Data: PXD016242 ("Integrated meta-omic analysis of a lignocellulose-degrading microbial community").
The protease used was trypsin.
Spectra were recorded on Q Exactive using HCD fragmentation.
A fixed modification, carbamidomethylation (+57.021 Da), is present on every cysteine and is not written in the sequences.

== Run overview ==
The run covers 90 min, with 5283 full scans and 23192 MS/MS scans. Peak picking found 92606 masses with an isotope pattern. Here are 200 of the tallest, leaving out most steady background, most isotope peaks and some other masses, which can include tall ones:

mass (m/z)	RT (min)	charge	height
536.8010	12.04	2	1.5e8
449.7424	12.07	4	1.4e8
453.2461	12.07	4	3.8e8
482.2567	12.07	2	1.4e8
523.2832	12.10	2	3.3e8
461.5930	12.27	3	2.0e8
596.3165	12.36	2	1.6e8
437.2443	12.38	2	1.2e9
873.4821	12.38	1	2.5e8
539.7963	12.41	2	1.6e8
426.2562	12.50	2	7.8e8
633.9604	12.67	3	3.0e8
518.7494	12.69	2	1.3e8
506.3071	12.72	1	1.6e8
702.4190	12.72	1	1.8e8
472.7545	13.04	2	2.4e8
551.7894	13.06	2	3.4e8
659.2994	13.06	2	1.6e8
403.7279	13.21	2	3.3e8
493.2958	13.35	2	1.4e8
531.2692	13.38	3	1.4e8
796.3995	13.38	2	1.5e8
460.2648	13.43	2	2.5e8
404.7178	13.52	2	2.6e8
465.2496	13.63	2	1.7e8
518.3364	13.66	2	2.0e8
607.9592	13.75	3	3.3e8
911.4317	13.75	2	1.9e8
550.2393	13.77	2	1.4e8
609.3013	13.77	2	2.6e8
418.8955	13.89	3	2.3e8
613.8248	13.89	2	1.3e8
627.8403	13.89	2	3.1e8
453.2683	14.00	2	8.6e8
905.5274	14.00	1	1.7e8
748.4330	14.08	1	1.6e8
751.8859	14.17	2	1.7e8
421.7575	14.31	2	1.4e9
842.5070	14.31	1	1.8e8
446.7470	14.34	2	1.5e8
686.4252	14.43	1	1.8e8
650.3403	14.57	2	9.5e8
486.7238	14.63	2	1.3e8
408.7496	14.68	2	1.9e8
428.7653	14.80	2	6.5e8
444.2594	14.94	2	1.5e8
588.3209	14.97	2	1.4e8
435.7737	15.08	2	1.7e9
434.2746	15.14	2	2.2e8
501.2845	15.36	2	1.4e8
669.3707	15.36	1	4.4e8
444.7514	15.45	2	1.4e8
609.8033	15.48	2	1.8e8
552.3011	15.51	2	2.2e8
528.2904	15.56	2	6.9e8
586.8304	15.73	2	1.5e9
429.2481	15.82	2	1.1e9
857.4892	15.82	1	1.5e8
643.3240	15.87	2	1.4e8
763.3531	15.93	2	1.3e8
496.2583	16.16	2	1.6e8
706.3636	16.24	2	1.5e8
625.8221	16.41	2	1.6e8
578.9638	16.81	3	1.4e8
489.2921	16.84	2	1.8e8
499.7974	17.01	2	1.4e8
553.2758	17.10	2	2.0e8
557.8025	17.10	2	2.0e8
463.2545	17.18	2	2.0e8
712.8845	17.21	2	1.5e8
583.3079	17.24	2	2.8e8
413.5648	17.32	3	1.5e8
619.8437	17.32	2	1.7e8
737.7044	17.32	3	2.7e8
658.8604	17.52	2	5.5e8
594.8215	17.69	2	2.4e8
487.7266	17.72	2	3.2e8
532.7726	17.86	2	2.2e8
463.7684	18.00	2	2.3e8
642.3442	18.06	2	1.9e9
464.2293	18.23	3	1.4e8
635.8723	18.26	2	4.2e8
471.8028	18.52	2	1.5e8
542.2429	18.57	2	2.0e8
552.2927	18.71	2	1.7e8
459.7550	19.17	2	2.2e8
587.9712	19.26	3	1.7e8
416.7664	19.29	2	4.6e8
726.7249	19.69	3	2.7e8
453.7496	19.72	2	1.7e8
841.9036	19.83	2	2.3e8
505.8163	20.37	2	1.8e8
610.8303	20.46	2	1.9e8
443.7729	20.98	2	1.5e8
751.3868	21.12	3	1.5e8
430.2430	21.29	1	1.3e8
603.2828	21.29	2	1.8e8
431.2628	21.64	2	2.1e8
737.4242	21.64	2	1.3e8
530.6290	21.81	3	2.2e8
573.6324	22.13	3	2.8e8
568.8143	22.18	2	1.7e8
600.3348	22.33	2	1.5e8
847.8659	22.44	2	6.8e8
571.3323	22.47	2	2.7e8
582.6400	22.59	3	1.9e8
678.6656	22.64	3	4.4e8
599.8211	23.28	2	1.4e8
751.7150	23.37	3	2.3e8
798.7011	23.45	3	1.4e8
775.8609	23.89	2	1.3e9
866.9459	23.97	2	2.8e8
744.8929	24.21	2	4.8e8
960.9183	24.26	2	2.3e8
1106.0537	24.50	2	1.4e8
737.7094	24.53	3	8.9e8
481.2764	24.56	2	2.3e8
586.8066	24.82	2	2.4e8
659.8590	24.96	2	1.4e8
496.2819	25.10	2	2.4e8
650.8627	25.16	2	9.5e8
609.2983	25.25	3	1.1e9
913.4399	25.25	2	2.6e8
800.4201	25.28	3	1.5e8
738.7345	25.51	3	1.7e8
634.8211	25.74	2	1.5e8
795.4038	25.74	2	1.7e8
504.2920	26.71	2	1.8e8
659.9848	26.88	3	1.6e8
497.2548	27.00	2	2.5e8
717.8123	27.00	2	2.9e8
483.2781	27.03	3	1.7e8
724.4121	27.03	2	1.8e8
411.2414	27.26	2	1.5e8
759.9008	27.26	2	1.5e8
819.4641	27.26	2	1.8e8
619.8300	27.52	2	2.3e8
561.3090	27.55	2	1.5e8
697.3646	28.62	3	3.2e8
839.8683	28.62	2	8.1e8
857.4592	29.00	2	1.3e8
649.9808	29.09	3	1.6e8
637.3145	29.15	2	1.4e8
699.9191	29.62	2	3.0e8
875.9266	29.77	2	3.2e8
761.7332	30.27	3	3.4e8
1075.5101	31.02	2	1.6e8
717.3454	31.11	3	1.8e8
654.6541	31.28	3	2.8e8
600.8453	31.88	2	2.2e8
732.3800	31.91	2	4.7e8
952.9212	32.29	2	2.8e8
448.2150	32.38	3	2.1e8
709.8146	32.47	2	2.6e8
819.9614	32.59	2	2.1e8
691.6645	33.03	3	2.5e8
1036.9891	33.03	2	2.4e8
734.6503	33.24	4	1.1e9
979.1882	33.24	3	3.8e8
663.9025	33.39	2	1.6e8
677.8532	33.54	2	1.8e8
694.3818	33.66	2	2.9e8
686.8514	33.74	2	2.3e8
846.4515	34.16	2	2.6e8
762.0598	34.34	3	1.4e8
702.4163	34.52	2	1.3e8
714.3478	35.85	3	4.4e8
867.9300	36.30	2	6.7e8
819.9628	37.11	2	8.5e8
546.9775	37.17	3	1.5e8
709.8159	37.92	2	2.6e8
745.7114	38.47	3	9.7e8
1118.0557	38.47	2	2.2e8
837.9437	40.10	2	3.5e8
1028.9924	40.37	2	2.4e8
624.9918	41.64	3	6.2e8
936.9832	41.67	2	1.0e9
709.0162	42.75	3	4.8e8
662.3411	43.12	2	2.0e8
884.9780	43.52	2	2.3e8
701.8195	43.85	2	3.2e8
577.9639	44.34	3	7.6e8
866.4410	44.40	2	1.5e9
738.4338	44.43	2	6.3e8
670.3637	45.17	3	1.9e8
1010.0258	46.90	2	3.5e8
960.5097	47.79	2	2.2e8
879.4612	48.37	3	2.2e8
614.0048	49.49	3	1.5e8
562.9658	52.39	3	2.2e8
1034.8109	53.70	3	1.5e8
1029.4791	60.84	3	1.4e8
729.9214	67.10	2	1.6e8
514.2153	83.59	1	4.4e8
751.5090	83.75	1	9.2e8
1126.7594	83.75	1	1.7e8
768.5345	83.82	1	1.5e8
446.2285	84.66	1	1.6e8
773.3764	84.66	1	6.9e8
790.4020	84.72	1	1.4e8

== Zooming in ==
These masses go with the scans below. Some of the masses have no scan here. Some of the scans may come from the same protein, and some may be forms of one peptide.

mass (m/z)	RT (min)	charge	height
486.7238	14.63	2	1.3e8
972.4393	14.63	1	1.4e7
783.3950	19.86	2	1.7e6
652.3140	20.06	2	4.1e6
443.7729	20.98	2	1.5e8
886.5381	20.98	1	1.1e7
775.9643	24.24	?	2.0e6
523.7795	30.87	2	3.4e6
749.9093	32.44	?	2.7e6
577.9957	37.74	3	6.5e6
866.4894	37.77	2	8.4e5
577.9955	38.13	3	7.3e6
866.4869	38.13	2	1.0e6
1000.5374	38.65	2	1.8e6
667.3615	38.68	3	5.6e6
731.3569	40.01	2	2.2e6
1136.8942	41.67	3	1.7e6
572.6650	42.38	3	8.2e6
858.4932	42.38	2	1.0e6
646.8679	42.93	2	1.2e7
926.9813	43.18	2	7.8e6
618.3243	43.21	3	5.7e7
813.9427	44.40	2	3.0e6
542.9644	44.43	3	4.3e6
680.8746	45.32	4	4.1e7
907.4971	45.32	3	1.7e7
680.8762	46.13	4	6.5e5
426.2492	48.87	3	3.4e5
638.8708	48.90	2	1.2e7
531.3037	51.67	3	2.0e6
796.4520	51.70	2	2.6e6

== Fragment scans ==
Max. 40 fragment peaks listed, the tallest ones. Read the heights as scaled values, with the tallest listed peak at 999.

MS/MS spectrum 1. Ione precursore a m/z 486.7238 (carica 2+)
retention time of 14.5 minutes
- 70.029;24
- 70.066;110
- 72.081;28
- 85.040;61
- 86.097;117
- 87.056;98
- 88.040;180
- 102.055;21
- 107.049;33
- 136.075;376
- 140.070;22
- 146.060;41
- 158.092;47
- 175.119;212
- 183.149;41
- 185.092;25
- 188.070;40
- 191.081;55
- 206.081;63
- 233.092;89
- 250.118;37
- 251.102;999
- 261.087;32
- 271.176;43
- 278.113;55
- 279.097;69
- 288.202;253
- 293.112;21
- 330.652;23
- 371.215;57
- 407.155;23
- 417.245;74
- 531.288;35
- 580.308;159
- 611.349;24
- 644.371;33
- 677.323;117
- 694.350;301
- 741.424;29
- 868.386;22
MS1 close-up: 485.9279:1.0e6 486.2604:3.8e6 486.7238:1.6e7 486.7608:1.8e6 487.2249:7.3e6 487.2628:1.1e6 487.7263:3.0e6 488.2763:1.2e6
Suggested sequence: DYNYELR [high, 99%]
Annotated peaks: 86.097 immonium L/I, 87.056 immonium N, 88.040 a1, 102.055 immonium E, 136.075 immonium Y, 158.092 y1-NH3, 175.119 y1, 250.118 internal YN-CO, 251.102 a2, 261.087 b2-H2O, 271.176 y2-NH3, 278.113 internal YN, 279.097 b2, 288.202 y2, 293.112 internal YE, 407.155 internal NYE, 417.245 y3, 580.308 y4, 677.323 y5-NH3, 694.350 y5

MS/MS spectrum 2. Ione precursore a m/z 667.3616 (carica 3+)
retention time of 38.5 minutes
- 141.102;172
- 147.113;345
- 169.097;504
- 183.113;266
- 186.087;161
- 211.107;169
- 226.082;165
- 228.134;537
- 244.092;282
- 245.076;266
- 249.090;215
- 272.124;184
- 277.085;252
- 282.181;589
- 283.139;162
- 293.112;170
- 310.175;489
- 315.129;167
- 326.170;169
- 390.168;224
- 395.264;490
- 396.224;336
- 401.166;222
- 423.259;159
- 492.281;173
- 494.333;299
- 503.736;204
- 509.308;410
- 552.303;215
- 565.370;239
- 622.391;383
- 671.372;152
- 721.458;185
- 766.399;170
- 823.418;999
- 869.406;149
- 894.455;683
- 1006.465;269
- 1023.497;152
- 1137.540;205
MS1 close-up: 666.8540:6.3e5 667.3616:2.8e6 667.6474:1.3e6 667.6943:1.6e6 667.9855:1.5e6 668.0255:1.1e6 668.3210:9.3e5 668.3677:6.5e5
Suggested sequence: INPAILVAANEAGVDEIYK [high, 99%]
Annotated peaks: 141.102 internal PA-CO, 147.113 y1, 169.097 internal PA, 186.087 internal AN, 211.107 b2-NH3, 226.082 internal NE-H2O, 228.134 b2, 244.092 internal NE, 245.076 internal DE, 272.124 internal GVD, 282.181 internal PAI, 283.139 internal NPA, 310.175 y2, 315.129 internal ANE, 395.264 internal PAIL, 396.224 b4, 401.166 internal GVDE, 423.259 y3, 492.281 b5-NH3, 494.333 internal PAILV, 503.736 y9-NH3(2+), 509.308 b5, 552.303 y4, 565.370 internal PAILVA, 622.391 b6, 721.458 b7, 766.399 y6, 823.418 y7, 894.455 y8, 1006.465 y9-NH3, 1023.497 y9, 1137.540 y10

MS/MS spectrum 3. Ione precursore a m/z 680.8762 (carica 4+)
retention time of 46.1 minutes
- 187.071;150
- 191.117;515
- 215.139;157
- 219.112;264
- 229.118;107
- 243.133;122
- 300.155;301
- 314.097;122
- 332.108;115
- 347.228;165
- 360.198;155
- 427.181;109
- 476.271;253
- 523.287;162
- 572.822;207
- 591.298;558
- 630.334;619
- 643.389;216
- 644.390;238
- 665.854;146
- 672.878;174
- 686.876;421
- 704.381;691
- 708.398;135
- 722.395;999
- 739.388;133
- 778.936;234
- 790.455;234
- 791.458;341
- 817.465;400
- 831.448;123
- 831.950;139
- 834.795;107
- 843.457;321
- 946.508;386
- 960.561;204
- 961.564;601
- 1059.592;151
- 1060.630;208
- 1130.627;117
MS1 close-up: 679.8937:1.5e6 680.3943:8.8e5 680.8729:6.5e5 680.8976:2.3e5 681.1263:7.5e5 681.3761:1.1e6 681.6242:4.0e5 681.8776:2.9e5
Suggested sequence: FAPPLTLKEEHVDIAIEILDESIK [fairly high, 90%]
Annotated peaks: 191.117 a2, 219.112 b2, 314.097 internal DES-H2O, 332.108 internal DES, 347.228 y3, 476.271 y4, 591.298 y5, 704.381 y6, 739.388 b13(2+), 817.465 y7, 831.448 b15(2+), 831.950 b15(2+) M+1, 834.795 y22(3+), 946.508 y8, 1059.592 y9, 1130.627 y10
Likely interfering peptide: GEIVGLFGLIGAGR, 2+, precursor 679.89. Ions: 187.071 b2, 300.155 b3, 360.198 y4, 643.389 y7, 790.455 y8, 960.561 y10

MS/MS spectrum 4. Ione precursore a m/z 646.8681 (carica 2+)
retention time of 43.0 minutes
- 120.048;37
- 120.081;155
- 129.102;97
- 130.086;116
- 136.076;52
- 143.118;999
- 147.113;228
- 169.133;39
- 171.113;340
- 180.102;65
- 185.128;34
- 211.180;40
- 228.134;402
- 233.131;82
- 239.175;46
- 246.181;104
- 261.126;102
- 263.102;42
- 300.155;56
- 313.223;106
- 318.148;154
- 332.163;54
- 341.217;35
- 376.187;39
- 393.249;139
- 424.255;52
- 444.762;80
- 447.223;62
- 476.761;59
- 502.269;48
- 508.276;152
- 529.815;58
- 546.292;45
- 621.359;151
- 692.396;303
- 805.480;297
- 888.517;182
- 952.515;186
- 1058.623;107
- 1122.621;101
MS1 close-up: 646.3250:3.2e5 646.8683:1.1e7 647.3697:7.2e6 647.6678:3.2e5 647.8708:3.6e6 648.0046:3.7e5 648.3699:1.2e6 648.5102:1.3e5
Suggested sequence: GIGLM[Oxidation]LAIDFVK [high, 99%]
Annotated peaks: 120.081 immonium F, 129.102 y1-H2O, 130.086 y1-NH3, 143.118 a2, 147.113 y1, 171.113 b2, 185.128 internal LA, 228.134 b3, 233.131 internal LM[Oxidation]-CO, 246.181 y2, 261.126 internal LM[Oxidation], 263.102 internal DF, 300.155 internal AID, 313.223 a4, 318.148 internal GLM[Oxidation], 332.163 internal M[Oxidation]LA, 341.217 b4, 376.187 internal IDF, 393.249 y3, 424.255 b5-CH4SO, 444.762 y8-CH4SO(2+), 447.223 internal AIDF, 476.761 y8(2+), 508.276 y4, 621.359 y5, 692.396 y6, 805.480 y7, 888.517 y8-CH4SO, 952.515 y8, 1058.623 y10-CH4SO, 1122.621 y10

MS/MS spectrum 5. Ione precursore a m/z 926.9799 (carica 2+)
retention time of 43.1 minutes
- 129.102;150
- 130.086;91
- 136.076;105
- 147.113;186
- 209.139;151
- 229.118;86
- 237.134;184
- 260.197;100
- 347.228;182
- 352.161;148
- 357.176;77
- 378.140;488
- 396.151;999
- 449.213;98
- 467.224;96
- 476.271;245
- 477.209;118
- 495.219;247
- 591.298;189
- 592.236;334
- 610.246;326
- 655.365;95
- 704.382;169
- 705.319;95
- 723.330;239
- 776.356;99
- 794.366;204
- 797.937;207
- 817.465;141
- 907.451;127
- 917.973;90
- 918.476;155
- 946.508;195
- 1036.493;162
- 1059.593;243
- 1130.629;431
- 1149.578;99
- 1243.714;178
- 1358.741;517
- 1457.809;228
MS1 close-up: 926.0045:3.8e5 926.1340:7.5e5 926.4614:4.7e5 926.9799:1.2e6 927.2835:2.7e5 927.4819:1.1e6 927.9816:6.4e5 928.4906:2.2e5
Relative to scan 3, this peptide measures about 867.53 Da lighter. Recurring here: that scan's y3, y4, y5, y6, y7, y8, y9 and y10.
Suggested sequence: EEHVDIAIEILDESIK [high, 99%]
Annotated peaks: 129.102 y1-H2O, 130.086 y1-NH3, 147.113 y1, 209.139 internal HV-CO, 229.118 internal DI, 237.134 internal HV, 260.197 y2, 347.228 y3, 352.161 internal HVD, 378.140 b3-H2O, 396.151 b3, 467.224 a4, 476.271 y4, 477.209 b4-H2O, 495.219 b4, 591.298 y5, 592.236 b5-H2O, 610.246 b5, 704.382 y6, 705.319 b6-H2O, 723.330 b6, 776.356 b7-H2O, 794.366 b7, 797.937 y14(2+), 817.465 y7, 907.451 b8, 917.973 prec-H2O(2+), 918.476 prec-H2O(2+) M+1, 946.508 y8, 1036.493 b9, 1059.593 y9, 1130.629 y10, 1149.578 b10, 1243.714 y11, 1358.741 y12, 1457.809 y13

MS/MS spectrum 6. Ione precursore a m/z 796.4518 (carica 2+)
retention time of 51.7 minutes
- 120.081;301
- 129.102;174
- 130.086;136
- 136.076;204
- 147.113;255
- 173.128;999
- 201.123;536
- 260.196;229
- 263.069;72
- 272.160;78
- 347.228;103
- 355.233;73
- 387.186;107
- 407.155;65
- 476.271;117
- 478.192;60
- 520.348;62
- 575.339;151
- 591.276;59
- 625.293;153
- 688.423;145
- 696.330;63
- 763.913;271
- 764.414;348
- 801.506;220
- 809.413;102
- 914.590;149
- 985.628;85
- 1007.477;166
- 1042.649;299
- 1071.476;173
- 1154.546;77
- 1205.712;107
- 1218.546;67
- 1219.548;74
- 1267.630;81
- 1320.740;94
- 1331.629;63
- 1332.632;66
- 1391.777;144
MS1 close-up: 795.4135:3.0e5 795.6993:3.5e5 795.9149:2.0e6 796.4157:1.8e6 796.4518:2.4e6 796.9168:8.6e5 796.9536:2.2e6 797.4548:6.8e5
Suggested sequence: SIADYGAIIIVESLK [high, 99%]
Annotated peaks: 129.102 y1-H2O, 130.086 y1-NH3, 136.076 immonium Y, 147.113 y1, 173.128 a2, 201.123 b2, 260.196 y2, 272.160 b3, 347.228 y3, 355.233 internal GAII, 387.186 b4, 407.155 internal ADYG, 476.271 y4, 575.339 y5, 688.423 y6, 801.506 y7, 914.590 y8, 985.628 y9, 1042.649 y10, 1205.712 y11, 1320.740 y12, 1391.777 y13

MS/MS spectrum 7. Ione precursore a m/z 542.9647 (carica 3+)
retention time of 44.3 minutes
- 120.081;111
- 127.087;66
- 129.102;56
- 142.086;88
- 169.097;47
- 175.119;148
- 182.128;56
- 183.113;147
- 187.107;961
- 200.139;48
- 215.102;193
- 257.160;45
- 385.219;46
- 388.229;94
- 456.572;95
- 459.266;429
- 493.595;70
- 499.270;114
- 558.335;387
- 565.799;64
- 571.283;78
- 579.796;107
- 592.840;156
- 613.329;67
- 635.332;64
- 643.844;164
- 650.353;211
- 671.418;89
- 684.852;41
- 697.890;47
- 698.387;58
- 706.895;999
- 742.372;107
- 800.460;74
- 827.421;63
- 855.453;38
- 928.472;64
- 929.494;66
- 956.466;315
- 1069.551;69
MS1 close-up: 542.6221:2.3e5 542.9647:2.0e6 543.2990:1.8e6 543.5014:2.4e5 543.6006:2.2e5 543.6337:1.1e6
Suggested sequence: DVLDRVEEIVANVR [high, 99%]
Annotated peaks: 175.119 y1, 187.107 a2, 215.102 b2, 257.160 y2-NH3, 385.219 internal LDR, 388.229 y3, 459.266 y4, 558.335 y5, 592.840 y10(2+), 650.353 y11(2+), 671.418 y6, 697.890 y12-H2O(2+), 698.387 b6, 706.895 y12(2+), 800.460 y7, 827.421 b7, 928.472 a8, 929.494 y8, 956.466 b8, 1069.551 b9

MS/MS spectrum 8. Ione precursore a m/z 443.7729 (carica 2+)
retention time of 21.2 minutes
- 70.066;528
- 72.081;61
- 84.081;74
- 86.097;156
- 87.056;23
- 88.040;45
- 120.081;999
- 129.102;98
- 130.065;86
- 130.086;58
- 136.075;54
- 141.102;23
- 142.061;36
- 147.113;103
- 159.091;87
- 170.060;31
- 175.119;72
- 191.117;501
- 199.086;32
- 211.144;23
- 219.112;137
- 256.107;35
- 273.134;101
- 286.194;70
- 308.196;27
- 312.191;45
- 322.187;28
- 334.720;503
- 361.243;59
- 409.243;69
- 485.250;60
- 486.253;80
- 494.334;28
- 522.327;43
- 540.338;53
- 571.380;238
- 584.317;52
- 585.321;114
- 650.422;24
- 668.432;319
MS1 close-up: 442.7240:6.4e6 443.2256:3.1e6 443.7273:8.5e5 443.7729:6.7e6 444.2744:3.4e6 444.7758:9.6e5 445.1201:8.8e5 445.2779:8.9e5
Suggested sequence: FAPPLTLK [fairly high, 95%]
Annotated peaks: 70.066 immonium P, 84.081 immonium K-NH3, 86.097 immonium L/I, 120.081 immonium F, 129.102 y1-H2O, 130.086 y1-NH3, 147.113 y1, 191.117 a2, 211.144 internal PL, 219.112 b2, 286.194 y5(2+), 308.196 internal PPL, 312.191 internal PLT, 334.720 y6(2+), 361.243 y3, 409.243 internal PPLT, 522.327 internal PPLTL, 571.380 y5, 650.422 y6-H2O, 668.432 y6

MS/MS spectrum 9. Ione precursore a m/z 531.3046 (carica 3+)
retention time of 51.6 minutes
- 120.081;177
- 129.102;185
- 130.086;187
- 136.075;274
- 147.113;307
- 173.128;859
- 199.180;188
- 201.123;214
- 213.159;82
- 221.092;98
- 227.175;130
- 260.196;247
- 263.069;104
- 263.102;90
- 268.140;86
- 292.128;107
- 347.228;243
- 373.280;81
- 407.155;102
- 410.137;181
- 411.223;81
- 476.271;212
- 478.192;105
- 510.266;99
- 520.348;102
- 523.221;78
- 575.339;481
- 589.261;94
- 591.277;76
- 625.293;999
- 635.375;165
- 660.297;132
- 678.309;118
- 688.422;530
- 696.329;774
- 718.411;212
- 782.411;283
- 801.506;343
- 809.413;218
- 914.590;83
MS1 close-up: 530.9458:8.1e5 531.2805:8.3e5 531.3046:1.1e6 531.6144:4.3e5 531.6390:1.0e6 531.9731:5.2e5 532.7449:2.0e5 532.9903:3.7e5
Same neutral mass as scan 6, at another charge and at about the same time. Recurring here: scan 6's y1, y2, y3, y4, y5, y6, y7 and y8.
Suggested sequence: SIADYGAIIIVESLK [high, 99%]
Annotated peaks: 129.102 y1-H2O, 130.086 y1-NH3, 136.075 immonium Y, 147.113 y1, 173.128 a2, 199.180 internal II-CO, 201.123 b2, 213.159 internal IV, 221.092 internal YG, 227.175 internal II, 260.196 y2, 292.128 internal YGA, 347.228 y3, 407.155 internal ADYG, 476.271 y4, 575.339 y5, 589.261 b6-H2O, 660.297 b7-H2O, 678.309 b7, 688.422 y6, 801.506 y7, 914.590 y8

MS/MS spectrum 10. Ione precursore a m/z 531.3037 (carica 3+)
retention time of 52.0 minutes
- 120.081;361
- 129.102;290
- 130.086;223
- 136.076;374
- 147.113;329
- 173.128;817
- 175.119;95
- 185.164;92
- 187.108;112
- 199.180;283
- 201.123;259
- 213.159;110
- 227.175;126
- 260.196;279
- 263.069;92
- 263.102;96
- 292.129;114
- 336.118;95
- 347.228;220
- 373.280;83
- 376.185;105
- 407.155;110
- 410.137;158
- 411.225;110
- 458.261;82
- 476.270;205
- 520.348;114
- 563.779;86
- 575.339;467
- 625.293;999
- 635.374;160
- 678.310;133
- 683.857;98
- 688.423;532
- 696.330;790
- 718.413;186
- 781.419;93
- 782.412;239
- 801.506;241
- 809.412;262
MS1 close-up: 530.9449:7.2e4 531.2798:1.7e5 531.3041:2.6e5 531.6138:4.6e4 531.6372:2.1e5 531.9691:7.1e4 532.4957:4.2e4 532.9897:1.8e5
Same neutral mass as scan 6, at another charge and at about the same time. Shared peaks include scan 6's b2, y1, y2, y3, y4, y5, y6 and y7.
Suggested sequence: SIADYGAIIIVESLK [high, 99%]
Annotated peaks: 129.102 y1-H2O, 130.086 y1-NH3, 136.076 immonium Y, 147.113 y1, 173.128 a2, 185.164 internal IV-CO, 199.180 internal II-CO, 201.123 b2, 213.159 internal IV, 227.175 internal II, 260.196 y2, 292.129 internal YGA, 336.118 internal DYG, 347.228 y3, 407.155 internal ADYG, 458.261 y4-H2O, 476.270 y4, 575.339 y5, 678.310 b7, 688.423 y6, 801.506 y7

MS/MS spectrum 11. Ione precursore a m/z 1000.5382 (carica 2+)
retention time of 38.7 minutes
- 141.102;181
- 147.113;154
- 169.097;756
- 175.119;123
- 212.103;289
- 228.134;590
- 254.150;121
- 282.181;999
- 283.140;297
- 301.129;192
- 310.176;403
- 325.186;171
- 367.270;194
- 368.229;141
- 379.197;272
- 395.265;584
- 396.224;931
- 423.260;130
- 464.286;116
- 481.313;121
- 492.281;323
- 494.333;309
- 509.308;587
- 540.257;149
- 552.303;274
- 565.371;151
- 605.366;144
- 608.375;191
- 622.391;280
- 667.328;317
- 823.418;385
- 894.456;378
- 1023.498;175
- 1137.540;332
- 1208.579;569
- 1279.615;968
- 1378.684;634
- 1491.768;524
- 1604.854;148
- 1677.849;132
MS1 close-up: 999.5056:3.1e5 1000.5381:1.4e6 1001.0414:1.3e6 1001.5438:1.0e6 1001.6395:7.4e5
The same neutral mass as scan 2, at another charge and at about the same time. Recurring here: that scan's y1, y2, y3, y4, y7, y8, y9 and y10.
Suggested sequence: INPAILVAANEAGVDEIYK [high, 99%]
Annotated peaks: 141.102 internal PA-CO, 147.113 y1, 169.097 internal PA, 212.103 internal NP, 228.134 b2, 282.181 internal PAI, 283.140 internal NPA, 310.176 y2, 325.186 b3, 368.229 a4, 379.197 b4-NH3, 395.265 internal PAIL, 396.224 b4, 423.260 y3, 481.313 a5, 492.281 b5-NH3, 494.333 internal PAILV, 509.308 b5, 552.303 y4, 565.371 internal PAILVA, 605.366 b6-NH3, 622.391 b6, 667.328 y5, 823.418 y7, 894.456 y8, 1023.498 y9, 1137.540 y10, 1208.579 y11, 1279.615 y12, 1378.684 y13, 1491.768 y14, 1604.854 y15

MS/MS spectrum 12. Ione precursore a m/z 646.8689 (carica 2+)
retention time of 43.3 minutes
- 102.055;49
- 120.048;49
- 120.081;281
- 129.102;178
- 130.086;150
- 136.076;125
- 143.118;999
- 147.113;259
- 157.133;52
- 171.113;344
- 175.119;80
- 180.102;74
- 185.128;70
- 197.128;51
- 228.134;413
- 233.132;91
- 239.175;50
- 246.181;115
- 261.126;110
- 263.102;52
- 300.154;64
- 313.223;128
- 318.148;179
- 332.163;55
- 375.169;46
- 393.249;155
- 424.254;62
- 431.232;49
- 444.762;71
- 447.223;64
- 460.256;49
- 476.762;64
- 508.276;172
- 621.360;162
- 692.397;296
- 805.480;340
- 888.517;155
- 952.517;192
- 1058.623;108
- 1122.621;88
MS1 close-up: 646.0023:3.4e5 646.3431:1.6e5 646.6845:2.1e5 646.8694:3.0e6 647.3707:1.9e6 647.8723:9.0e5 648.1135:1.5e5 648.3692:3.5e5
The same precursor as scan 4 and at about the same time. Shared peaks include scan 4's y3, y4, y5, y6, y7, y8, y8(2+) and y10.
Suggested sequence: GIGLM[Oxidation]LAIDFVK [high, 99%]
Annotated peaks: 120.081 immonium F, 129.102 y1-H2O, 130.086 y1-NH3, 143.118 a2, 147.113 y1, 157.133 internal LA-CO, 171.113 b2, 185.128 internal LA, 228.134 b3, 233.132 internal LM[Oxidation]-CO, 246.181 y2, 261.126 internal LM[Oxidation], 263.102 internal DF, 300.154 internal AID, 318.148 internal GLM[Oxidation], 332.163 internal M[Oxidation]LA, 393.249 y3, 424.254 b5-CH4SO, 431.232 internal IGLM[Oxidation], 444.762 y8-CH4SO(2+), 447.223 internal AIDF, 476.762 y8(2+), 508.276 y4, 621.360 y5, 692.397 y6, 805.480 y7, 888.517 y8-CH4SO, 952.517 y8, 1058.623 y10-CH4SO, 1122.621 y10

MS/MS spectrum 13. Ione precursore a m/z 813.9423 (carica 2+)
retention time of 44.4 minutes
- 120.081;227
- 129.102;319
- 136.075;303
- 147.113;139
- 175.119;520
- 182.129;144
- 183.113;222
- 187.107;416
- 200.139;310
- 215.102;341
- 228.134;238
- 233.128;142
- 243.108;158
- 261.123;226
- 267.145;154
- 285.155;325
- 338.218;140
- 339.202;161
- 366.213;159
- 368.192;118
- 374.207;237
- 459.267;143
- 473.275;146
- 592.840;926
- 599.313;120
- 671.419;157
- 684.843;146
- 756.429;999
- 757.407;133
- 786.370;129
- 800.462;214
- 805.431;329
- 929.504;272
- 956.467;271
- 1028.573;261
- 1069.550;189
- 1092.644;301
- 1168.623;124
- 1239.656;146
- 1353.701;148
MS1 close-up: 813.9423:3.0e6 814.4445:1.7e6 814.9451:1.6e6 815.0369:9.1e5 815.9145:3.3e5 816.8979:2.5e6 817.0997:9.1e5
Same neutral mass as scan 7, at another charge and at about the same time. Recurring here: that scan's b8, b9, y1, y4, y6, y7, y8 and y10(2+).
Suggested sequence: DVLDRVEEIVANVR [high, 99%]
Annotated peaks: 175.119 y1, 187.107 a2, 215.102 b2, 285.155 internal VAN, 459.267 y4, 592.840 y10(2+), 599.313 b5, 671.419 y6, 756.429 y13(2+), 800.462 y7, 805.431 prec-NH3(2+), 929.504 y8, 956.467 b8, 1028.573 y9, 1069.550 b9, 1168.623 b10, 1239.656 b11, 1353.701 b12

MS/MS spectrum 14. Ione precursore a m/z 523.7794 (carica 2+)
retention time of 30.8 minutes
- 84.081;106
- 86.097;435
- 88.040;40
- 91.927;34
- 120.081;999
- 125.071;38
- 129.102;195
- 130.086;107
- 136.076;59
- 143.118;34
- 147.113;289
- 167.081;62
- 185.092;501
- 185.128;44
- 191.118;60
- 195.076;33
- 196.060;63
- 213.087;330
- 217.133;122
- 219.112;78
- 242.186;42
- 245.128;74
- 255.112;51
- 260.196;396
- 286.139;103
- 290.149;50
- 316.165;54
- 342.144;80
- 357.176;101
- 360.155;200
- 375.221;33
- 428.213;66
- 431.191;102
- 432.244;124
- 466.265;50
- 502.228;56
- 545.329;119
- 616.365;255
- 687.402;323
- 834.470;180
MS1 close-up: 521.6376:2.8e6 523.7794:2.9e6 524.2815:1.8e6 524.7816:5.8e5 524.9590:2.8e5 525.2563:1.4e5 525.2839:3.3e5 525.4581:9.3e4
Suggested sequence: DPFAALGDIK [high, 99%]
Annotated peaks: 84.081 immonium K-NH3, 86.097 immonium L/I, 88.040 a1, 120.081 immonium F, 129.102 y1-H2O, 130.086 y1-NH3, 147.113 y1, 185.092 a2, 185.128 internal AL, 191.118 internal FA-CO, 195.076 b2-H2O, 213.087 b2, 217.133 internal PF-CO, 219.112 internal FA, 242.186 y2-H2O, 245.128 internal PF, 260.196 y2, 286.139 internal LGD, 290.149 internal FAA, 316.165 internal PFA, 342.144 b3-H2O, 357.176 internal ALGD, 360.155 b3, 375.221 y3, 431.191 b4, 432.244 y4, 466.265 y9(2+), 502.228 b5, 545.329 y5, 616.365 y6, 687.402 y7, 834.470 y8

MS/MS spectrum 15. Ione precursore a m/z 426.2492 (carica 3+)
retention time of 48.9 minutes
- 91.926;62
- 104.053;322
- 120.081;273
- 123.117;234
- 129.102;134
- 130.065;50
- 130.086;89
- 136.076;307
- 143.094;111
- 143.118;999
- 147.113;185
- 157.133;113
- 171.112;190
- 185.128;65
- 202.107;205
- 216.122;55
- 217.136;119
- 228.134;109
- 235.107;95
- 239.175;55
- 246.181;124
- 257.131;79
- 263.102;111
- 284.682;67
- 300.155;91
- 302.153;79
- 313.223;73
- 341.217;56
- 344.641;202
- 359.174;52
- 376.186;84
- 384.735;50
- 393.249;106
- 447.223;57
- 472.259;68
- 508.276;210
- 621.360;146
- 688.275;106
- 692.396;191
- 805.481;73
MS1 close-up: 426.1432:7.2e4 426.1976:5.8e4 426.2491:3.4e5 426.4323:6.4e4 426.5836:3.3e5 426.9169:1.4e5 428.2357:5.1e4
Compared with scan 4, this peptide measures about 16.00 Da lighter. The peaks in common include scan 4's b4, y1, y2, y3, y4, y5, y6 and y7.
Suggested sequence: GIGLMLAIDFVK [high, 99%]
Annotated peaks: 104.053 immonium M, 120.081 immonium F, 129.102 y1-H2O, 130.086 y1-NH3, 143.118 a2, 147.113 y1, 157.133 internal LA-CO, 171.112 b2, 185.128 internal LA, 228.134 b3, 235.107 internal DF-CO, 246.181 y2, 263.102 internal DF, 300.155 internal AID, 302.153 internal GLM, 313.223 a4, 341.217 b4, 376.186 internal IDF, 393.249 y3, 447.223 internal AIDF, 472.259 b5, 508.276 y4, 621.360 y5, 692.396 y6, 805.481 y7

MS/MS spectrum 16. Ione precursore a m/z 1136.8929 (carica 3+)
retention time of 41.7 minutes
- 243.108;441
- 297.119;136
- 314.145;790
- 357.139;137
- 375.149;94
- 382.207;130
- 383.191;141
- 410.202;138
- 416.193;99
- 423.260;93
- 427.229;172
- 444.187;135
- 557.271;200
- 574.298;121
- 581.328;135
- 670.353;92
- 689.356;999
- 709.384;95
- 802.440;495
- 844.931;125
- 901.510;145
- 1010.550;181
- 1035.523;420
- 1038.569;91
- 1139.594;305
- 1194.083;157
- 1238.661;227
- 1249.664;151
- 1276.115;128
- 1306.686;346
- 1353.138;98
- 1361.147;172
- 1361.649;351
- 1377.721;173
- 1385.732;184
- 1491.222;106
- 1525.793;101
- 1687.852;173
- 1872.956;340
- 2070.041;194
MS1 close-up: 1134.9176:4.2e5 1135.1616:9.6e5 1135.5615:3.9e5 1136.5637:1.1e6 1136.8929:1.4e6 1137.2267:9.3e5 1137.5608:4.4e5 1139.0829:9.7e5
Suggested sequence: NAGAIFLGNYSTEPLGDYFAGPNHVLPTSGTAR picked at isotope +1 [fairly high, 90%]
Annotated peaks: 243.108 b3, 297.119 b4-NH3, 314.145 b4, 383.191 internal PLGD, 410.202 b5-NH3, 427.229 b5, 557.271 b6-NH3, 574.298 b6, 670.353 b7-NH3, 689.356 y7, 802.440 y8, 901.510 y9, 1035.523 y20(2+), 1038.569 y10, 1194.083 y23(2+), 1249.664 y12, 1306.686 y13, 1361.147 y26(2+), 1361.649 y26(2+) M+1, 1377.721 y14, 1491.222 y28(2+), 1687.852 y16, 2070.041 y20

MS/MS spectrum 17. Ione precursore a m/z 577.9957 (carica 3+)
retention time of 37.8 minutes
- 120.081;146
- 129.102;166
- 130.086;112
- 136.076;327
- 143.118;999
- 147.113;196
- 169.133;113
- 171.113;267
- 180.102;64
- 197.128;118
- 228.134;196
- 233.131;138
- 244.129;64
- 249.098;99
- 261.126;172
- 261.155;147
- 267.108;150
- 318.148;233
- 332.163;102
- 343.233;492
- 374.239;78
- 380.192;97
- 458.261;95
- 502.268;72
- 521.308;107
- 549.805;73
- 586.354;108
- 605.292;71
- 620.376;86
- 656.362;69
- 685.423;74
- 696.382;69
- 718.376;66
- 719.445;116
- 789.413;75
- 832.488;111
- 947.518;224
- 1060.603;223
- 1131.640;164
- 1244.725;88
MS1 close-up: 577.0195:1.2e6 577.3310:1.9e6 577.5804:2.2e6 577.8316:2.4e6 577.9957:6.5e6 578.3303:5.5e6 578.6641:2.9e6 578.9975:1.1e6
Relative to scan 12, the neutral mass is about 439.24 Da heavier. The peaks in common include scan 12's b2, b3 and y1. Moved by the same mass: that scan's y2 to 685.423 (y6 here), y3 to 832.488 (y7 here), y4 to 947.518 (y8 here), y5 to 1060.603 (y9 here), y6 to 1131.640 (y10 here).
Suggested sequence: GIGLM[Oxidation]LAIDFVKDPVK [high, 99%]
Annotated peaks: 120.081 immonium F, 129.102 y1-H2O, 130.086 y1-NH3, 143.118 a2, 147.113 y1, 169.133 internal PV-CO, 171.113 b2, 197.128 internal PV, 228.134 b3, 233.131 internal LM[Oxidation]-CO, 244.129 internal KD, 261.126 internal LM[Oxidation], 318.148 internal GLM[Oxidation], 332.163 internal M[Oxidation]LA, 343.233 y3, 458.261 y4, 586.354 y5, 685.423 y6, 696.382 y12(2+), 832.488 y7, 947.518 y8, 1060.603 y9, 1131.640 y10, 1244.725 y11
Likely interfering peptide: EHILLAHQVGVNYIVVFLNK, 4+, precursor 577.33. Ions: 261.155 y2, 267.108 b2, 374.239 y3, 380.192 b3, 521.308 y4, 620.376 y5, 719.445 y6

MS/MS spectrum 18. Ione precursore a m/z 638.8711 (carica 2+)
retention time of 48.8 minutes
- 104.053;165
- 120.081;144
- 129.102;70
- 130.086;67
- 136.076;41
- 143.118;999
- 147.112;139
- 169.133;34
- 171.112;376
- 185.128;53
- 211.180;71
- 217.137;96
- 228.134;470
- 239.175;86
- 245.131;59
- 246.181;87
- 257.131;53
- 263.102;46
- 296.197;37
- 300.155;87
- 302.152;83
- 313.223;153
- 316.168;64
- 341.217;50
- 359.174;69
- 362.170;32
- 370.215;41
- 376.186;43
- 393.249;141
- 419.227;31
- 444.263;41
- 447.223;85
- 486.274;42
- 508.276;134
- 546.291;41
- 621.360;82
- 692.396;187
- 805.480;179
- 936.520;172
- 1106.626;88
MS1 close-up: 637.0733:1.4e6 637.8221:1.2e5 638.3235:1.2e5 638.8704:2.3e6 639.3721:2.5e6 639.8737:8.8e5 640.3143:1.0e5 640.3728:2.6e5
Same neutral mass as scan 15, in a different charge state and at about the same time. The peaks in common include scan 15's b4, y1, y2, y3, y4, y5, y6 and y7.
Suggested sequence: GIGLMLAIDFVK [high, 99%]
Annotated peaks: 104.053 immonium M, 120.081 immonium F, 129.102 y1-H2O, 130.086 y1-NH3, 143.118 a2, 147.112 y1, 171.112 b2, 185.128 internal LA, 217.137 internal LM-CO, 228.134 b3, 245.131 internal LM, 246.181 y2, 263.102 internal DF, 300.155 internal AID, 302.152 internal GLM, 313.223 a4, 316.168 internal MLA, 341.217 b4, 362.170 internal DFV, 376.186 internal IDF, 393.249 y3, 447.223 internal AIDF, 508.276 y4, 621.360 y5, 692.396 y6, 805.480 y7, 936.520 y8, 1106.626 y10

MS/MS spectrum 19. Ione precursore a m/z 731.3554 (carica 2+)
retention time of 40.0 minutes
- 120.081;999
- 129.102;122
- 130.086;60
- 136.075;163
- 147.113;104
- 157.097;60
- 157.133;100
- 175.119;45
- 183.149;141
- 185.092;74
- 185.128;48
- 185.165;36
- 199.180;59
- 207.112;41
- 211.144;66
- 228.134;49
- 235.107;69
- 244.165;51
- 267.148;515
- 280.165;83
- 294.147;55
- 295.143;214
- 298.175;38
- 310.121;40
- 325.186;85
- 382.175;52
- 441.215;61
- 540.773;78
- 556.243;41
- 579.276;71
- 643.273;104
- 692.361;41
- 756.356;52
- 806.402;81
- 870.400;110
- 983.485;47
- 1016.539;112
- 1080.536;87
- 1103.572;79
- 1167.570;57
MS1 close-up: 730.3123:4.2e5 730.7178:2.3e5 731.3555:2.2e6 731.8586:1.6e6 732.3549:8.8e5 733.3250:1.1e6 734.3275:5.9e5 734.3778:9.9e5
Suggested sequence: FFSPLNLSDFM[Oxidation]K [high, 99%]
Annotated peaks: 120.081 immonium F, 129.102 y1-H2O, 130.086 y1-NH3, 147.113 y1, 157.097 internal SP-CO, 183.149 internal PL-CO, 185.092 internal SP, 207.112 internal FS-CO, 211.144 internal PL, 228.134 internal LN, 235.107 internal FS, 267.148 a2, 280.165 internal SPL-H2O, 294.147 y2, 295.143 b2, 298.175 internal SPL, 325.186 internal PLN, 382.175 b3, 441.215 y3, 540.773 y9(2+), 556.243 y4, 579.276 y5-CH4SO, 643.273 y5, 692.361 y6-CH4SO, 756.356 y6, 806.402 y7-CH4SO, 870.400 y7, 983.485 y8, 1016.539 y9-CH4SO, 1080.536 y9, 1103.572 y10-CH4SO, 1167.570 y10

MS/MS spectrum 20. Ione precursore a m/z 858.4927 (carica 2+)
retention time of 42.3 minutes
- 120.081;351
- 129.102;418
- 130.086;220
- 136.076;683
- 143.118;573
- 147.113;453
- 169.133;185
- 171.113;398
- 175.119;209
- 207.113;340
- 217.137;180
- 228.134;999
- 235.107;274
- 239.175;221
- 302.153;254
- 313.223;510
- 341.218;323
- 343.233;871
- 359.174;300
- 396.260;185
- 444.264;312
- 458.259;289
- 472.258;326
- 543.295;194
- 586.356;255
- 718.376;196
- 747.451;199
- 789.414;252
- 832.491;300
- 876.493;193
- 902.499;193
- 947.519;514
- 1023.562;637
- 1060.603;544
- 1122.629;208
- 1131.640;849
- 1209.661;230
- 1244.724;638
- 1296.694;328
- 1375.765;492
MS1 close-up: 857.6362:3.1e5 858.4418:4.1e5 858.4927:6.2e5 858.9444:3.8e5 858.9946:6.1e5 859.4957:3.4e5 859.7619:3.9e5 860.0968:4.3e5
Compared with scan 17, this peptide measures about 15.99 Da lighter. Recurring here: scan 17's y3, y4, y5, y7, y8, y9, y10 and y11.
Suggested sequence: GIGLMLAIDFVKDPVK [high, 99%]
Annotated peaks: 120.081 immonium F, 129.102 y1-H2O, 130.086 y1-NH3, 143.118 a2, 147.113 y1, 171.113 b2, 228.134 b3, 302.153 internal GLM, 313.223 a4, 341.218 b4, 343.233 y3, 444.264 a5, 458.259 y4, 472.258 b5, 586.356 y5, 832.491 y7, 947.519 y8, 1060.603 y9, 1131.640 y10, 1244.724 y11, 1375.765 y12

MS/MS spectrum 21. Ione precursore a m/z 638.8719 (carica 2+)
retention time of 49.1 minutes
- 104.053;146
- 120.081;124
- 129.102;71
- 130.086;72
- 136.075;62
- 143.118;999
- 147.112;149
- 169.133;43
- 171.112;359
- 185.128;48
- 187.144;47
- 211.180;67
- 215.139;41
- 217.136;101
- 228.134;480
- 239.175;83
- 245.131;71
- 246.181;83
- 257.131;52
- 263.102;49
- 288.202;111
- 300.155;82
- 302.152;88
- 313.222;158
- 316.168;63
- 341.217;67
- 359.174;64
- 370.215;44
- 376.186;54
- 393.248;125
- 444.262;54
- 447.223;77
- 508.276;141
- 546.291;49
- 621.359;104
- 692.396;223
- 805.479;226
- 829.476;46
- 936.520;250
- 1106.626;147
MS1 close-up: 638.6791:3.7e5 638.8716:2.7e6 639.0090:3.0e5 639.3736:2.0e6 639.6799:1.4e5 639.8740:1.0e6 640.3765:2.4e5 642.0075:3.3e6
Same precursor as scan 18 and at about the same time. Shared peaks include that scan's y2, y3, y4, y5, y6, y7, y8 and y10.
Suggested sequence: GIGLMLAIDFVK [high, 99%]
Annotated peaks: 104.053 immonium M, 120.081 immonium F, 129.102 y1-H2O, 130.086 y1-NH3, 143.118 a2, 147.112 y1, 171.112 b2, 185.128 internal LA, 217.136 internal LM-CO, 228.134 b3, 245.131 internal LM, 246.181 y2, 263.102 internal DF, 300.155 internal AID, 302.152 internal GLM, 313.222 a4, 316.168 internal MLA, 341.217 b4, 376.186 internal IDF, 393.248 y3, 447.223 internal AIDF, 508.276 y4, 621.359 y5, 692.396 y6, 805.479 y7, 936.520 y8, 1106.626 y10

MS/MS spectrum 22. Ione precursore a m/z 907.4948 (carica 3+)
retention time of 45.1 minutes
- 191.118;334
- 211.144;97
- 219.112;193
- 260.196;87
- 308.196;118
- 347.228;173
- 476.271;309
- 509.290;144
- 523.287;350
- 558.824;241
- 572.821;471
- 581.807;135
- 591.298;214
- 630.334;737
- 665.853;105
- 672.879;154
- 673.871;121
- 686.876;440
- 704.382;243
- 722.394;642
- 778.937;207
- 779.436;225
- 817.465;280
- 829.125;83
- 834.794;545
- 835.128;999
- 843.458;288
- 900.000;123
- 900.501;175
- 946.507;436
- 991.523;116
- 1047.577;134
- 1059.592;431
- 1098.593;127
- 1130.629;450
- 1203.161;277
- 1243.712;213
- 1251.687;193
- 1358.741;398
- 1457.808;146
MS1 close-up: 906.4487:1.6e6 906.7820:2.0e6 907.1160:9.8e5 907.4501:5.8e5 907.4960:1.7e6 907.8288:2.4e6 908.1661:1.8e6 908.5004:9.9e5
Same neutral mass as scan 3, at another charge. Shared peaks include that scan's y4, y5, y6, y7, y8, y9, y10 and y22(3+).
Suggested sequence: FAPPLTLKEEHVDIAIEILDESIK [high, 99%]
Annotated peaks: 191.118 a2, 211.144 internal PL, 219.112 b2, 260.196 y2, 308.196 internal PPL, 347.228 y3, 476.271 y4, 591.298 y5, 704.382 y6, 817.465 y7, 834.794 y22(3+), 835.128 y22(3+) M+1, 946.507 y8, 1047.577 y18(2+), 1059.592 y9, 1130.629 y10, 1203.161 y21(2+), 1243.712 y11, 1251.687 y22(2+), 1358.741 y12, 1457.808 y13

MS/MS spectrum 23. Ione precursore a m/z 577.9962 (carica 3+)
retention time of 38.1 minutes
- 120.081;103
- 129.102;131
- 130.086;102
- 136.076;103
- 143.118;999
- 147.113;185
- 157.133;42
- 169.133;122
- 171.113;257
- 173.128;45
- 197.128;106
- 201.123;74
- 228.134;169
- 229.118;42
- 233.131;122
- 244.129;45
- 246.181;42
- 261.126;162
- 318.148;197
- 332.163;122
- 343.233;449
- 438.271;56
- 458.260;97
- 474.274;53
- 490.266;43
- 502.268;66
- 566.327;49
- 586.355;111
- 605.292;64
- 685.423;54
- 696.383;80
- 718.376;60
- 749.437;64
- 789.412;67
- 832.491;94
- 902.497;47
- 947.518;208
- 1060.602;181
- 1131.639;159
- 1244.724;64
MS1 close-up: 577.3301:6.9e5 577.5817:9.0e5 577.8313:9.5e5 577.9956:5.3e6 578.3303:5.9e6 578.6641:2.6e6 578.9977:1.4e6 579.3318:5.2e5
The same precursor as scan 17 and at about the same time. The peaks in common include that scan's y5, y6, y7, y8, y9, y10, y11 and y12(2+).
Suggested sequence: GIGLM[Oxidation]LAIDFVKDPVK [high, 99%]
Annotated peaks: 120.081 immonium F, 129.102 y1-H2O, 130.086 y1-NH3, 143.118 a2, 147.113 y1, 169.133 internal PV-CO, 171.113 b2, 197.128 internal PV, 201.123 internal ID-CO, 228.134 b3, 229.118 internal ID, 233.131 internal LM[Oxidation]-CO, 244.129 internal KD, 246.181 y2, 261.126 internal LM[Oxidation], 318.148 internal GLM[Oxidation], 332.163 internal M[Oxidation]LA, 343.233 y3, 458.260 y4, 490.266 internal DFVK, 566.327 y10(2+), 586.355 y5, 685.423 y6, 696.383 y12(2+), 832.491 y7, 947.518 y8, 1060.602 y9, 1131.639 y10, 1244.724 y11

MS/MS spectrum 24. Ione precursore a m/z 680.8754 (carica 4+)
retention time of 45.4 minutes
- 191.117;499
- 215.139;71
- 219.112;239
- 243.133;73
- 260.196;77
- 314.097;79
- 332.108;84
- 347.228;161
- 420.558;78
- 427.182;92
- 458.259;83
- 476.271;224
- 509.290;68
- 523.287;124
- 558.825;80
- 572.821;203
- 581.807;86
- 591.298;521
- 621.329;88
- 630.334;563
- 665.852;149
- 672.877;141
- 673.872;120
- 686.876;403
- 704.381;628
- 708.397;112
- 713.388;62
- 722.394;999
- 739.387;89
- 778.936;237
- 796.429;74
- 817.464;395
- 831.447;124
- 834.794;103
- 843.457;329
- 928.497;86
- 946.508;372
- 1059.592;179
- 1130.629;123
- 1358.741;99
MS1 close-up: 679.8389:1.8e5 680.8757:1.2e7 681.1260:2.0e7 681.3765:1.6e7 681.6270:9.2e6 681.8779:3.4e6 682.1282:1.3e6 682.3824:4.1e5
Same precursor as scan 3. Recurring here: that scan's y4, y5, y6, y7, y8, y9, y10 and y22(3+).
Suggested sequence: FAPPLTLKEEHVDIAIEILDESIK [high, 99%]
Annotated peaks: 191.117 a2, 215.139 internal LT, 219.112 b2, 243.133 internal IE, 260.196 y2, 314.097 internal DES-H2O, 332.108 internal DES, 347.228 y3, 458.259 y4-H2O, 476.271 y4, 591.298 y5, 704.381 y6, 739.387 b13(2+), 817.464 y7, 831.447 b15(2+), 834.794 y22(3+), 928.497 y8-H2O, 946.508 y8, 1059.592 y9, 1130.629 y10, 1358.741 y12

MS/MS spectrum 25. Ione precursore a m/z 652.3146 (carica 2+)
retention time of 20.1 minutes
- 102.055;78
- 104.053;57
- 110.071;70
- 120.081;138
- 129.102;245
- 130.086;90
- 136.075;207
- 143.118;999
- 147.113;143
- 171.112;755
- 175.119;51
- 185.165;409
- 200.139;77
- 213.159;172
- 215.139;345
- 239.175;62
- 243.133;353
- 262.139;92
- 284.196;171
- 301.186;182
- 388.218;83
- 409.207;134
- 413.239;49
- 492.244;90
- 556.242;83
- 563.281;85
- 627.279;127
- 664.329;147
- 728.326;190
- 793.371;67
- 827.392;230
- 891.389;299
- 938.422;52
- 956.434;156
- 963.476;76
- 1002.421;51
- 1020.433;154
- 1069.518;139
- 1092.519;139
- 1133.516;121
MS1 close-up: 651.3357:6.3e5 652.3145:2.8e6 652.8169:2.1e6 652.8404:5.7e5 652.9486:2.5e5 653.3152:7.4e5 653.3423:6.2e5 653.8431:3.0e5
Suggested sequence: AVLEYTAM[Oxidation]FDK [high, 99%]
Annotated peaks: 102.055 immonium E, 104.053 immonium M, 120.081 immonium F, 129.102 y1-H2O, 130.086 y1-NH3, 136.075 immonium Y, 143.118 a2, 147.113 y1, 171.112 b2, 215.139 internal LE-CO, 243.133 internal LE, 262.139 y2, 284.196 b3, 409.207 y3, 413.239 b4, 492.244 y4-CH4SO, 556.242 y4, 563.281 y5-CH4SO, 627.279 y5, 728.326 y6, 827.392 y7-CH4SO, 891.389 y7, 956.434 y8-CH4SO, 1002.421 y8-H2O, 1020.433 y8, 1069.518 y9-CH4SO, 1133.516 y9
Likely interfering peptide: IVEGIEEFSPGK, 2+, precursor 652.84. Ions: 213.159 b2, 301.186 y3, 388.218 y4, 664.329 y6, 793.371 y7, 963.476 y9, 1092.519 y10

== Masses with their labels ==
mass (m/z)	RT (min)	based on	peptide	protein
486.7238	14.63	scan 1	DYNYELR	4-aminobutyrate aminotransferase (B5Y9D6)
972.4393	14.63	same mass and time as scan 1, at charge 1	DYNYELR	4-aminobutyrate aminotransferase (B5Y9D6)
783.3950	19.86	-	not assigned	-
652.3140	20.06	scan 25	AVLEYTAM[Oxidation]FDK	hisD
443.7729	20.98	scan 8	FAPPLTLK	4-aminobutyrate aminotransferase (B5Y9D6)
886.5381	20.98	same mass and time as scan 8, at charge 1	FAPPLTLK	4-aminobutyrate aminotransferase (B5Y9D6)
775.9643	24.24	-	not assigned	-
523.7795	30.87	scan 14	DPFAALGDIK	hisD
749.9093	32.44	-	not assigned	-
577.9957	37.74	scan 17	GIGLM[Oxidation]LAIDFVKDPVK	4-aminobutyrate aminotransferase (B5Y9D6)
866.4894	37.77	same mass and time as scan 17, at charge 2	GIGLM[Oxidation]LAIDFVKDPVK	4-aminobutyrate aminotransferase (B5Y9D6)
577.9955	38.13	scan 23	GIGLM[Oxidation]LAIDFVKDPVK	4-aminobutyrate aminotransferase (B5Y9D6)
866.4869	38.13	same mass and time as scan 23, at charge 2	GIGLM[Oxidation]LAIDFVKDPVK	4-aminobutyrate aminotransferase (B5Y9D6)
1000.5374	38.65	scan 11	INPAILVAANEAGVDEIYK	hisD
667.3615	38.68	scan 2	INPAILVAANEAGVDEIYK	hisD
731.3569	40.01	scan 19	FFSPLNLSDFM[Oxidation]K	hisD
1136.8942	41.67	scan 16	NAGAIFLGNYSTEPLGDYFAGPNHVLPTSGTAR picked at isotope +1	hisD
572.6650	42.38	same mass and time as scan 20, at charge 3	GIGLMLAIDFVKDPVK	4-aminobutyrate aminotransferase (B5Y9D6)
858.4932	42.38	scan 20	GIGLMLAIDFVKDPVK	4-aminobutyrate aminotransferase (B5Y9D6)
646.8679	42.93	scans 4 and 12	GIGLM[Oxidation]LAIDFVK	4-aminobutyrate aminotransferase (B5Y9D6)
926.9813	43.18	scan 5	EEHVDIAIEILDESIK	4-aminobutyrate aminotransferase (B5Y9D6)
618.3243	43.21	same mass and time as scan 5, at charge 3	EEHVDIAIEILDESIK	4-aminobutyrate aminotransferase (B5Y9D6)
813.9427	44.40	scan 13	DVLDRVEEIVANVR	hisD
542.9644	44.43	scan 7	DVLDRVEEIVANVR	hisD
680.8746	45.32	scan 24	FAPPLTLKEEHVDIAIEILDESIK	4-aminobutyrate aminotransferase (B5Y9D6)
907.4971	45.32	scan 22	FAPPLTLKEEHVDIAIEILDESIK	4-aminobutyrate aminotransferase (B5Y9D6)
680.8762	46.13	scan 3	FAPPLTLKEEHVDIAIEILDESIK	4-aminobutyrate aminotransferase (B5Y9D6)
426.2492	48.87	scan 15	GIGLMLAIDFVK	4-aminobutyrate aminotransferase (B5Y9D6)
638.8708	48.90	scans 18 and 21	GIGLMLAIDFVK	4-aminobutyrate aminotransferase (B5Y9D6)
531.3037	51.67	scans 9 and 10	SIADYGAIIIVESLK	hisD
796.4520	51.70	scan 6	SIADYGAIIIVESLK	hisD

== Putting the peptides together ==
- Scans 1, 3, 4, 5, 8, 12, 15, 17, 18, 20, 21, 22, 23 and 24: 6 peptides of 4-aminobutyrate aminotransferase (COPRO5265_1072, B5Y9D6, Coprothermobacter proteolyticus). These scans cover residues 366-381, 383-389 and 413-436 of its 440 residues.
- Scans 2, 6, 7, 9, 10, 11, 13, 14, 16, 19 and 25: 7 peptides of Histidinol dehydrogenase (hisD, A3DJF1, Acetivibrio thermocellus). These scans cover residues 29-42, 48-58, 169-187, 302-316 and 336-390 of its 435 residues.